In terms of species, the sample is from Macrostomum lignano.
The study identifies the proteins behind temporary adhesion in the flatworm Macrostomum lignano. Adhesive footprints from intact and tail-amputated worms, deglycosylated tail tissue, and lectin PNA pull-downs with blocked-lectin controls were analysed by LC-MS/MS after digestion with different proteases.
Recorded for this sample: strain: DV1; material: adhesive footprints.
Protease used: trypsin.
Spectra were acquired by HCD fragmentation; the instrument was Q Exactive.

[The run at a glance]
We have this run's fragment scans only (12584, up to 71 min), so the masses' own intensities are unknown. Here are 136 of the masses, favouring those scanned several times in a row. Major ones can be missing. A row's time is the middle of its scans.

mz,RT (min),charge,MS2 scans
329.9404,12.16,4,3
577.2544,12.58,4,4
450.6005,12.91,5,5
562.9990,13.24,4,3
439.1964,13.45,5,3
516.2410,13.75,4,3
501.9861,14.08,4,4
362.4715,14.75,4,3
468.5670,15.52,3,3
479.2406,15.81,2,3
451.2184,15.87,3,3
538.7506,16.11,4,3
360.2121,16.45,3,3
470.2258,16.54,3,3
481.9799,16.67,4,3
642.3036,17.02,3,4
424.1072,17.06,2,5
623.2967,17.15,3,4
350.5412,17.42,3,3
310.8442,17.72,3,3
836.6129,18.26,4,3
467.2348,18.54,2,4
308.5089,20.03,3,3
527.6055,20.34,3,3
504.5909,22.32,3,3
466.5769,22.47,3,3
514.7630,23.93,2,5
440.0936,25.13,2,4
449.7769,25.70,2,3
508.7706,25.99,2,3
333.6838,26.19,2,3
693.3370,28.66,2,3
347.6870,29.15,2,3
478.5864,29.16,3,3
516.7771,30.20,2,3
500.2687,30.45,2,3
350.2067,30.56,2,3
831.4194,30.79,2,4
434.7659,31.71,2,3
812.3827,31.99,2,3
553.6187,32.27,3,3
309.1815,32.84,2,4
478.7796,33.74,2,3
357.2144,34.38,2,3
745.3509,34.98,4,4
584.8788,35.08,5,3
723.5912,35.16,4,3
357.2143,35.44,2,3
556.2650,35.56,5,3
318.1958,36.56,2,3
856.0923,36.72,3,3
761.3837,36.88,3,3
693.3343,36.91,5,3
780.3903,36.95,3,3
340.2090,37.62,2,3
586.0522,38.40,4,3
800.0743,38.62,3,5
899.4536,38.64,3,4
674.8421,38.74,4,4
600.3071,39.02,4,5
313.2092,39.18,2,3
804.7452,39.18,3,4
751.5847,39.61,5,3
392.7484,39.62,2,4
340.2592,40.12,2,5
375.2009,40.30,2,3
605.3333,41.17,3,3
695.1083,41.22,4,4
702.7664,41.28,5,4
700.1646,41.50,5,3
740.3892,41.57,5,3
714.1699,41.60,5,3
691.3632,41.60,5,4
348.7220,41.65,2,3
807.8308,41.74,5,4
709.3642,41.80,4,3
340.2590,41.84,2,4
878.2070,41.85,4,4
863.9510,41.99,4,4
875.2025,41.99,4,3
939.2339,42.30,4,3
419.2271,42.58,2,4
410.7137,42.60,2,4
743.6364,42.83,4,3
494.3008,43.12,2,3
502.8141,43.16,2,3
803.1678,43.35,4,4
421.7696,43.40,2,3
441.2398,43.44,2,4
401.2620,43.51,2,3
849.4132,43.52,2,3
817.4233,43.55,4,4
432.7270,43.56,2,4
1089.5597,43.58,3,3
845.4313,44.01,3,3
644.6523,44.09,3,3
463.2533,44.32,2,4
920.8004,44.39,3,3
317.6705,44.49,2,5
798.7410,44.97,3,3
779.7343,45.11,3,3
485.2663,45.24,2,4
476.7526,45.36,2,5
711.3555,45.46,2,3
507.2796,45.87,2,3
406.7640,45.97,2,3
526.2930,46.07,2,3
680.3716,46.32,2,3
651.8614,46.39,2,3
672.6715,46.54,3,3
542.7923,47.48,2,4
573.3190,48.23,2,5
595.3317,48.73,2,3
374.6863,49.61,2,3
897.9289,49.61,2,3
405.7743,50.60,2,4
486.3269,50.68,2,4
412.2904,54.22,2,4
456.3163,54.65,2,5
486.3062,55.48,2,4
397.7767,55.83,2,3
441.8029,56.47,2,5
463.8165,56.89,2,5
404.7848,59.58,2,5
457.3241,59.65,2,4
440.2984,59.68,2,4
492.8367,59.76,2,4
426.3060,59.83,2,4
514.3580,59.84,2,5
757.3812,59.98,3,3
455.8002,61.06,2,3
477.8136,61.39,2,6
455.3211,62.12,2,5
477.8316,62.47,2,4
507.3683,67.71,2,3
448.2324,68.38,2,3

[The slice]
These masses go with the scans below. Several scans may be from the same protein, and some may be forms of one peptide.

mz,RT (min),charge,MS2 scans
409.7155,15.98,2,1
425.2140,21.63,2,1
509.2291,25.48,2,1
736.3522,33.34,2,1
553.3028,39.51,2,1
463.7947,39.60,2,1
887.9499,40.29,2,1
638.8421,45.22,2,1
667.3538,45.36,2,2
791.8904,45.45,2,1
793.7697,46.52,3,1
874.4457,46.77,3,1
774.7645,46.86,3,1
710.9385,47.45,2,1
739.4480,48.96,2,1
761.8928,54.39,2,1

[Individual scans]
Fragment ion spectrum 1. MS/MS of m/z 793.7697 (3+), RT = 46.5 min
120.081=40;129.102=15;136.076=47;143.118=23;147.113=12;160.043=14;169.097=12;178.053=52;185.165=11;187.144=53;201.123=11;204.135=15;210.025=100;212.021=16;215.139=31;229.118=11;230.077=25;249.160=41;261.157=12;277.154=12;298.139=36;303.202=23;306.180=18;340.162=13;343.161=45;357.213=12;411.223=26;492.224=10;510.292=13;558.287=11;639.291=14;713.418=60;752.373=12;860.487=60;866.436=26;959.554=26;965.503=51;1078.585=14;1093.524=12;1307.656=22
Annotation: {"860.487": "y8", "713.418": "y7", "187.144": "a2", "965.503": "b9", "343.161": "LND internal", "120.081": "F immonium", "298.139": "PAE internal", "215.139": "b2", "959.554": "y9", "866.436": "b8", "411.223": "PAEI internal", "230.077": "ND internal", "303.202": "y3", "1307.656": "b12", "204.135": "y2", "129.102": "y1-H2O", "1078.585": "b10", "510.292": "PAEIV internal", "169.097": "PA internal", "147.113": "y1", "357.213": "y7++", "229.118": "DL internal", "201.123": "DL-CO internal"}
Putative IDs:
  TLTAVH[Carbamidomethyl]DAVLNDLVFPAEIVGK (0.65)
  TLTAVHD[Carbamidomethyl]AVLNDLVFPAEIVGK (0.05)
Source protein: 40S ribosomal protein S7 (BOX15_Mlig026494g2, A0A267H1R3), if the peptide is right

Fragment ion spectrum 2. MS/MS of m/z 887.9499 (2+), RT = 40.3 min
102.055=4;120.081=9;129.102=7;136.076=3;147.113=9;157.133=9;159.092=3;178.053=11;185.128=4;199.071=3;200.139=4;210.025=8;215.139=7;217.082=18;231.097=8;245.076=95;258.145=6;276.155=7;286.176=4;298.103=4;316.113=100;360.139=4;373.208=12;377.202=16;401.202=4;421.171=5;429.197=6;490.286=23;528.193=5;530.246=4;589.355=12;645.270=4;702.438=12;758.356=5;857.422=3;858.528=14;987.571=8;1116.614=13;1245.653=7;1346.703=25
Annotation: {"316.113": "b3", "245.076": "b2", "1346.703": "y12", "490.286": "y4", "217.082": "a2", "377.202": "y3", "858.528": "y8", "1116.614": "y10", "702.438": "y6", "589.355": "y5", "147.113": "y1", "157.133": "AI-CO internal", "987.571": "y9", "231.097": "TE internal", "1245.653": "y11", "215.139": "IT internal", "276.155": "y2", "129.102": "y1-H2O", "429.197": "b4", "258.145": "y2-H2O", "286.176": "AIT internal", "102.055": "E immonium", "360.139": "TEE internal", "530.246": "b5", "401.202": "a4", "185.128": "AI internal", "298.103": "b3-H2O"}
Putative IDs:
  DEAITEEEGVLVLTEK (0.99)
Source protein: Protein disulfide-isomerase (A0A1I8HRX2)

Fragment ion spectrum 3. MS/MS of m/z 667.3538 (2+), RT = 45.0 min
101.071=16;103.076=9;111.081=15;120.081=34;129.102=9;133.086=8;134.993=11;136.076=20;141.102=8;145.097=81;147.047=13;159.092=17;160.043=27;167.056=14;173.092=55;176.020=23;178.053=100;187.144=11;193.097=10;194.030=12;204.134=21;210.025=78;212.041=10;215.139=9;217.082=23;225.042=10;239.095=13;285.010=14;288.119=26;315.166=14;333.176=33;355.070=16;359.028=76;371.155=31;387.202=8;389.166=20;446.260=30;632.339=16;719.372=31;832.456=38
Annotation: {"145.097": "a2", "173.092": "b2", "832.456": "y6", "333.176": "y2", "371.155": "b4-H2O", "719.372": "y5", "446.260": "y3", "288.119": "b3", "389.166": "b4", "159.092": "W immonium", "632.339": "y4", "315.166": "y2-H2O", "129.102": "y1-H2O", "387.202": "ISW internal"}
Putative IDs:
  TADTIISWLE[Carbamidomethyl]K (0.50)
  TADTIISWLEK[Carbamidomethyl] (0.25)
Source protein: Protein disulfide-isomerase (A0A1I8HRX2), if the peptide is right

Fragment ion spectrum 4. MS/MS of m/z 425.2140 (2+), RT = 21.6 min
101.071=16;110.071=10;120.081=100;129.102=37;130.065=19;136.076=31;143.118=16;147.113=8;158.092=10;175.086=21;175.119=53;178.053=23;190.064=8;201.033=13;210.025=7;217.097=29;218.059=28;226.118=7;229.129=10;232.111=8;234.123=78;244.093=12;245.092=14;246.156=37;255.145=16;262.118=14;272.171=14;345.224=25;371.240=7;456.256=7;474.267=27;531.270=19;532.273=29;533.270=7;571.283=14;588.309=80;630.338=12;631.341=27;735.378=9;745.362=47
Annotation: {"120.081": "F immonium", "588.309": "y5", "234.123": "a2", "175.119": "y1", "246.156": "y2", "474.267": "y4", "345.224": "y3", "571.283": "y5-NH3", "245.092": "b2-NH3", "262.118": "b2", "244.093": "NE internal", "229.129": "y2-NH3", "158.092": "y1-NH3", "735.378": "y6", "456.256": "y4-H2O"}
Putative IDs:
  NFNEVAR (0.99)
Source protein: Protein disulfide-isomerase (A0A1I8HRX2)

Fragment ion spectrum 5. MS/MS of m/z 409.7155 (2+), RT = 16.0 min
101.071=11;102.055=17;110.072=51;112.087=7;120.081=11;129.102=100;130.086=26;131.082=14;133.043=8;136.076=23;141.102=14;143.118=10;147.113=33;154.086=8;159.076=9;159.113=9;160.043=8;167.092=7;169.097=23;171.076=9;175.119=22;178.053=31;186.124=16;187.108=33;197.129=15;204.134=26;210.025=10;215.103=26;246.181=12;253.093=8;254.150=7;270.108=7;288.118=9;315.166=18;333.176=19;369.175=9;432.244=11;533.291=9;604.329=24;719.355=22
Annotation: {"129.102": "y1-H2O", "187.108": "a2", "147.113": "y1", "130.086": "y1-NH3", "215.103": "b2", "204.134": "y2", "604.329": "y6", "719.355": "y7", "333.176": "y3", "315.166": "y3-H2O", "102.055": "E immonium", "186.124": "y2-H2O", "432.244": "y4", "288.118": "DAT internal", "533.291": "y5", "369.175": "b4-H2O", "270.108": "DAT-H2O internal"}
Putative IDs:
  VDATVEGK (0.99)
Source protein: Protein disulfide-isomerase (A0A1I8HRX2)

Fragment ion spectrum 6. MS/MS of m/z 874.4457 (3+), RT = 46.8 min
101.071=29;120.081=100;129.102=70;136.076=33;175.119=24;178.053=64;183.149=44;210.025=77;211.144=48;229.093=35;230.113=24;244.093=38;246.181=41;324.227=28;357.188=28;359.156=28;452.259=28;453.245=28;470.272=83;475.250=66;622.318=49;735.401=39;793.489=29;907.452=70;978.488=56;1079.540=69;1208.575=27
Annotation: {"120.081": "F immonium", "470.272": "b4", "129.102": "y1-H2O", "907.452": "y9", "1079.540": "y11", "475.250": "y5", "978.488": "y10", "622.318": "y6", "211.144": "LP internal", "183.149": "LP-CO internal", "246.181": "y2", "735.401": "y7", "244.093": "NE internal", "229.093": "b2", "793.489": "b7", "101.071": "Q immonium", "452.259": "b4-H2O", "359.156": "TQE internal", "453.245": "b4-NH3", "324.227": "LPL internal", "357.188": "b3", "1208.575": "y12", "230.113": "TQ internal"}
Putative IDs:
  NNKLPLINEFTQETAGDIFGGDVK picked at isotope +1 (0.98)
Source protein: Protein disulfide-isomerase (A0A1I8HRX2)

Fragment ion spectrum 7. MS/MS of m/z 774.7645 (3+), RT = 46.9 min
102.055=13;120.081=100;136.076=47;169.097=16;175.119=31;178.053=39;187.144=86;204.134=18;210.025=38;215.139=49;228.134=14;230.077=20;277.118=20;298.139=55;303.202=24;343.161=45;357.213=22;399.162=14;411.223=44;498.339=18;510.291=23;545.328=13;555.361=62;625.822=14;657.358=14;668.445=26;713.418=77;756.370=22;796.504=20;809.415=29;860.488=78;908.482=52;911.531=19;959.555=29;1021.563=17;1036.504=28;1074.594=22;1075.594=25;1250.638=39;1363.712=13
Annotation: {"120.081": "F immonium", "187.144": "a2", "860.488": "y8", "713.418": "y7", "298.139": "PAE internal", "908.482": "b9", "215.139": "b2", "343.161": "LND internal", "411.223": "PAEI internal", "1250.638": "b12", "959.555": "y9", "809.415": "b8", "303.202": "y3", "510.291": "PAEIV internal", "357.213": "y7++", "230.077": "ND internal", "204.134": "y2", "1021.563": "b10", "169.097": "PA internal", "228.134": "LN internal", "625.822": "b12++", "545.328": "y5", "1363.712": "b13", "102.055": "E immonium"}
Putative IDs:
  TLTAVHDAVLNDLVFPAEIVGK (0.99)
Source protein: 40S ribosomal protein S7 (BOX15_Mlig026494g2, A0A267H1R3)

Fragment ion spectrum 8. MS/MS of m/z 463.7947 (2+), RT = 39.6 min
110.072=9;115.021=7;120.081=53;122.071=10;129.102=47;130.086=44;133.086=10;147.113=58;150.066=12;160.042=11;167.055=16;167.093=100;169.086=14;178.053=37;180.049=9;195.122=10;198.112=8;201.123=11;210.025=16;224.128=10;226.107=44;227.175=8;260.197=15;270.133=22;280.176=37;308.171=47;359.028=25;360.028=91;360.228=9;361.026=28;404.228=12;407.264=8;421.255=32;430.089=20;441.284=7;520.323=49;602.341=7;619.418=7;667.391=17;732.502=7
Annotation: {"167.093": "a1", "147.113": "y1", "120.081": "F immonium", "520.323": "b4", "308.171": "b2", "129.102": "y1-H2O", "130.086": "y1-NH3", "280.176": "a2", "421.255": "b3", "667.391": "b5", "260.197": "y2", "110.072": "H immonium", "360.228": "LVF internal", "227.175": "LL internal", "407.264": "y3", "619.418": "y5", "732.502": "y6"}
Putative IDs:
  H[Carbamidomethyl]LLVFLK (0.55)
  [Carbamidomethyl]-HLLVFLK (0.35)
Source protein: Protein disulfide-isomerase (A0A1I8HRX2)

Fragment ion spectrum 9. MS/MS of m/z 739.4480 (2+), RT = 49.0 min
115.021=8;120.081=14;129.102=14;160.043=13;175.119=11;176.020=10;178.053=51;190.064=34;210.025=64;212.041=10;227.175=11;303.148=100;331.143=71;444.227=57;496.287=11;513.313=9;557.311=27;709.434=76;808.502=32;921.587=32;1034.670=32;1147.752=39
Annotation: {"303.148": "a2", "709.434": "y6", "331.143": "b2", "444.227": "b3", "1147.752": "y10", "190.064": "a1", "808.502": "y7", "921.587": "y8", "1034.670": "y9", "557.311": "b4", "175.119": "y1", "227.175": "II internal", "496.287": "y4-NH3", "513.313": "y4"}
Putative IDs:
  [Carbamidomethyl]-C[Carbamidomethyl]IILLVPVPQLR (0.70)
Source protein: 40S ribosomal protein S7 (BOX15_Mlig026494g2, A0A267H1R3), if the peptide is right

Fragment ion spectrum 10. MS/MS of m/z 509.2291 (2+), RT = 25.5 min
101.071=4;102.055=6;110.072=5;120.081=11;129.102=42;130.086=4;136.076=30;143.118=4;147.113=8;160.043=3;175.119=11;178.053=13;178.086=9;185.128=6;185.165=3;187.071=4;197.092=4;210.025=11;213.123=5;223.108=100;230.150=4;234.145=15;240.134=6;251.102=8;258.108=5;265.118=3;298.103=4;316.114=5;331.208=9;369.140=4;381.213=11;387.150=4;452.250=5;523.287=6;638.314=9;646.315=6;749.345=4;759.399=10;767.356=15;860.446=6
Annotation: {"223.108": "a2", "129.102": "y1-H2O", "136.076": "Y immonium", "767.356": "y7", "234.145": "y2", "381.213": "y3", "120.081": "F immonium", "638.314": "y6", "251.102": "b2", "147.113": "y1", "523.287": "y5", "102.055": "E immonium", "258.108": "DAA internal", "316.114": "EDA internal", "452.250": "y4", "749.345": "y7-H2O", "298.103": "EDA-H2O internal", "130.086": "y1-NH3", "387.150": "EDAA internal", "187.071": "DA internal"}
Putative IDs:
  SYEDAAFSK (0.99)
Source protein: Protein disulfide-isomerase (A0A1I8HRX2)

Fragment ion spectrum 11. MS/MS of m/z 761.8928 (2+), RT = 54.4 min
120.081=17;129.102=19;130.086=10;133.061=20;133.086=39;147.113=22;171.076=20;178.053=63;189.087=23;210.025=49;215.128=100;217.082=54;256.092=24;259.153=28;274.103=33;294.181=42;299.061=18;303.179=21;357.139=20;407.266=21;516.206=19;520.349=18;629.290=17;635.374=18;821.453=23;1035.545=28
Annotation: {"217.082": "b2", "294.181": "y2", "274.103": "b3", "1035.545": "y8", "256.092": "b3-H2O", "189.087": "a2", "821.453": "y6", "147.113": "y1", "407.266": "y3", "357.139": "b4-H2O", "516.206": "DVWD internal", "129.102": "y1-H2O", "520.349": "y4", "635.374": "y5", "120.081": "F immonium", "130.086": "y1-NH3"}
Putative IDs:
  TDGTLDVWDLLFK (0.99)
Source protein: Uncharacterized protein (BOX15_Mlig008431g2, A0A267EJ23)

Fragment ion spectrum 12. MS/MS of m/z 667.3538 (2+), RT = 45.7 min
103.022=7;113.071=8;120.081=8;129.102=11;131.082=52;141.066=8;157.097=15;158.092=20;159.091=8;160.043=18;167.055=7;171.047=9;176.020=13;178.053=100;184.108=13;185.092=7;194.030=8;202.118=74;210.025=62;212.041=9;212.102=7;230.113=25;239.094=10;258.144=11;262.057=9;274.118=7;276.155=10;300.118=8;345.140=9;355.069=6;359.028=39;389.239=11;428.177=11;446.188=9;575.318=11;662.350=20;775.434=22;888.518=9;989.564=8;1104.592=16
Annotation: {"202.118": "a2", "131.082": "a1", "230.113": "b2", "775.434": "y6", "662.350": "y5", "1104.592": "y9", "575.318": "y4", "389.239": "y3", "428.177": "b4-H2O", "258.144": "y2-H2O", "129.102": "y1-H2O", "276.155": "y2", "345.140": "b3", "446.188": "b4", "888.518": "y7", "989.564": "y8", "159.091": "W immonium", "212.102": "b2-H2O", "274.118": "SW internal"}
Putative IDs:
  [Carbamidomethyl]-TADTIISWLEK (0.65)
Source protein: Protein disulfide-isomerase (A0A1I8HRX2), if the peptide is right

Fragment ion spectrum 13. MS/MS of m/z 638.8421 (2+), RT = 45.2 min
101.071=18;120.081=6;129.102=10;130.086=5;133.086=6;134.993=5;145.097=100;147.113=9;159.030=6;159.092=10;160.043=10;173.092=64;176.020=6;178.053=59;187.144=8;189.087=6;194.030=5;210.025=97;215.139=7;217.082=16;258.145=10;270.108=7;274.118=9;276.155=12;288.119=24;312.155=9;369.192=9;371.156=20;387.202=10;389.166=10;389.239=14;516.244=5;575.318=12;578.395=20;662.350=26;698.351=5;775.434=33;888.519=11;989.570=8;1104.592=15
Annotation: {"145.097": "a2", "173.092": "b2", "775.434": "y6", "662.350": "y5", "288.119": "b3", "371.156": "b4-H2O", "217.082": "DT internal", "1104.592": "y9", "389.239": "y3", "276.155": "y2", "575.318": "y4", "888.519": "y7", "258.145": "y2-H2O", "389.166": "b4", "159.092": "W immonium", "129.102": "y1-H2O", "387.202": "ISW internal", "369.192": "ISW-H2O internal", "274.118": "SW internal", "147.113": "y1", "187.144": "TI-CO internal", "989.570": "y8", "270.108": "b3-H2O", "215.139": "TI internal", "189.087": "DT-CO internal", "516.244": "SWLE internal", "130.086": "y1-NH3"}
Putative IDs:
  TADTIISWLEK (0.99)
Source protein: Protein disulfide-isomerase (A0A1I8HRX2)

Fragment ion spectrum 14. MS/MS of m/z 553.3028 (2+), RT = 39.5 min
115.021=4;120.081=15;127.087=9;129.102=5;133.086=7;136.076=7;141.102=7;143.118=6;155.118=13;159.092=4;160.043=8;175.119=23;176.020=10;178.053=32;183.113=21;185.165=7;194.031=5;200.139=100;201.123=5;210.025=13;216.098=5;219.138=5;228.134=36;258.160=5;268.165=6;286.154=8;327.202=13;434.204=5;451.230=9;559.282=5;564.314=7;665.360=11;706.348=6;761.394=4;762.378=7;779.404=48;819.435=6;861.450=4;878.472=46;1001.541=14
Annotation: {"200.139": "a2", "779.404": "y6", "878.472": "y7", "228.134": "b2", "175.119": "y1", "120.081": "F immonium", "327.202": "b3", "665.360": "y5", "451.230": "y3", "286.154": "y2-H2O", "564.314": "y4", "762.378": "y6-NH3", "434.204": "y3-NH3", "216.098": "NT internal", "761.394": "y6-H2O", "861.450": "y7-NH3"}
Putative IDs:
  NLVNTIFER (0.99)
Source protein: Uncharacterized protein (BOX15_Mlig008431g2, A0A267EJ23)

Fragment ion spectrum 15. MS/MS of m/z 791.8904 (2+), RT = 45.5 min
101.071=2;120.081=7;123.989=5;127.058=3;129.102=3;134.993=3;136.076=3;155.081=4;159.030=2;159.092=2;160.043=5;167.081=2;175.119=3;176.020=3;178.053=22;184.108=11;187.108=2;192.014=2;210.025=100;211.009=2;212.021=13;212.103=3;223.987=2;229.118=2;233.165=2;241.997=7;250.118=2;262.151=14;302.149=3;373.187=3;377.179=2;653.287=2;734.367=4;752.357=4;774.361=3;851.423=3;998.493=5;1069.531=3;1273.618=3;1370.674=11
Annotation: {"262.151": "y2", "184.108": "a2", "1370.674": "y12", "120.081": "F immonium", "998.493": "y8", "752.357": "y6", "734.367": "y13++", "1069.531": "y9", "302.149": "PGF internal", "212.103": "b2", "851.423": "y7", "1273.618": "y11", "373.187": "PGFA internal", "175.119": "y1", "377.179": "y3", "653.287": "y5"}
Putative IDs:
  NPPGFAFVVFEDSR picked at isotope +1 (0.99)
Source protein: CCHC-type domain-containing protein (A0A1I8I8J5)

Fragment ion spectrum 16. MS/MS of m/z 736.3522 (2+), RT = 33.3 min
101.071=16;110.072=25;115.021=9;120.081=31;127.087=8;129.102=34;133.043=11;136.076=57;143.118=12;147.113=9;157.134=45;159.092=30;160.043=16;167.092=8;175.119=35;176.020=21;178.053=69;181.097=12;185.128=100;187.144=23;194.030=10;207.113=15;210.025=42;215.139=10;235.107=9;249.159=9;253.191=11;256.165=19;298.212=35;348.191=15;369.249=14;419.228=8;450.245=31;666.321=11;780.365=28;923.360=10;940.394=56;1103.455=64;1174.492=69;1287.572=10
Annotation: {"185.128": "b2", "1174.492": "y9", "1103.455": "y8", "136.076": "Y immonium", "940.394": "y7", "157.134": "a2", "175.119": "y1", "298.212": "b3", "450.245": "y3", "120.081": "F immonium", "780.365": "y6", "256.165": "AIA internal", "101.071": "Q immonium", "207.113": "AY-CO internal", "348.191": "IAY internal", "369.249": "b4", "666.321": "y5", "133.043": "C(cam) immonium", "923.360": "y7-NH3", "1287.572": "y10", "235.107": "AY internal", "419.228": "AIAY internal"}
Putative IDs:
  LAIAYC[Carbamidomethyl]NTDFQR (0.99)
Source protein: Uncharacterized protein (BOX15_Mlig008431g2, A0A267EJ23)

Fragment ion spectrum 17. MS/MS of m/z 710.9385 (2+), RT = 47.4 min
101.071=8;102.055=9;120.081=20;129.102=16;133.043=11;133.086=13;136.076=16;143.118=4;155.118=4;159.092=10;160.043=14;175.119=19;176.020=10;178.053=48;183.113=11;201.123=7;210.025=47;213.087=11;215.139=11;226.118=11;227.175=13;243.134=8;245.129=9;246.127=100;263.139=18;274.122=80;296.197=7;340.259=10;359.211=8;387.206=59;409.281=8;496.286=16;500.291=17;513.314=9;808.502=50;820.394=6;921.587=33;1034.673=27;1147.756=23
Annotation: {"246.127": "a2", "274.122": "b2", "387.206": "b3", "808.502": "y7", "921.587": "y8", "1034.673": "y9", "1147.756": "y10", "175.119": "y1", "500.291": "b4", "496.286": "y4-NH3", "227.175": "II internal", "133.043": "a1", "226.118": "PQ internal", "340.259": "IIL internal", "513.314": "y4", "409.281": "LVPV internal", "359.211": "a3", "101.071": "Q immonium", "296.197": "VPV internal"}
Putative IDs:
  C[Carbamidomethyl]IILLVPVPQLR (0.99)
Source protein: 40S ribosomal protein S7 (BOX15_Mlig026494g2, A0A267H1R3)

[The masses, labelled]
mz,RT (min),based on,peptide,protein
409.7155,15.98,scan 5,VDATVEGK,Protein disulfide-isomerase (A0A1I8HRX2)
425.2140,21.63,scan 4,NFNEVAR,Protein disulfide-isomerase (A0A1I8HRX2)
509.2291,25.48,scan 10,SYEDAAFSK,Protein disulfide-isomerase (A0A1I8HRX2)
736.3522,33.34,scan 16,LAIAYC[Carbamidomethyl]NTDFQR,Uncharacterized protein (A0A267EJ23)
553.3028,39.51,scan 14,NLVNTIFER,Uncharacterized protein (A0A267EJ23)
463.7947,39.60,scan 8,H[Carbamidomethyl]LLVFLK (site uncertain),Protein disulfide-isomerase (A0A1I8HRX2)
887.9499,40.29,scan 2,DEAITEEEGVLVLTEK,Protein disulfide-isomerase (A0A1I8HRX2)
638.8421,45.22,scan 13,TADTIISWLEK,Protein disulfide-isomerase (A0A1I8HRX2)
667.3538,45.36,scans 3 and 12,[Carbamidomethyl]-TADTIISWLEK (uncertain),"Protein disulfide-isomerase (A0A1I8HRX2), if the peptide is right"
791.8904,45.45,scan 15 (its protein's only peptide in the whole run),NPPGFAFVVFEDSR picked at isotope +1,CCHC-type domain-containing protein (A0A1I8I8J5) (rests on one peptide)
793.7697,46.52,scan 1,TLTAVH[Carbamidomethyl]DAVLNDLVFPAEIVGK (uncertain),"40S ribosomal protein S7 (A0A267H1R3), if the peptide is right"
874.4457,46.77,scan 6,NNKLPLINEFTQETAGDIFGGDVK picked at isotope +1,Protein disulfide-isomerase (A0A1I8HRX2)
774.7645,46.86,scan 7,TLTAVHDAVLNDLVFPAEIVGK,40S ribosomal protein S7 (A0A267H1R3)
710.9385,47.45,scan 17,C[Carbamidomethyl]IILLVPVPQLR,40S ribosomal protein S7 (A0A267H1R3)
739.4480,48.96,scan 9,[Carbamidomethyl]-C[Carbamidomethyl]IILLVPVPQLR (uncertain),"40S ribosomal protein S7 (A0A267H1R3), if the peptide is right"
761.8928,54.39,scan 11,TDGTLDVWDLLFK,Uncharacterized protein (A0A267EJ23)

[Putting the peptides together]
- Scans 2, 4, 5, 6, 8, 10 and 13: 7 peptides of Protein disulfide-isomerase (A0A1I8HRX2). These scans cover residues 19-34, 84-91, 120-130, 170-178, 231-254, 256-262 and 377-383 of its 493 residues. Scans 3 and 12 may belong here too.
- Scans 7 and 17: 2 peptides of 40S ribosomal protein S7 (BOX15_Mlig026494g2, A0A267H1R3). These scans cover residues 79-90 and 141-162 of its 214 residues. Scans 1 and 9 may belong here too.
- Scans 11, 14 and 16: 3 peptides of Uncharacterized protein (BOX15_Mlig008431g2, A0A267EJ23). These scans cover residues 185-196, 435-447 and 501-509 of its 638 residues.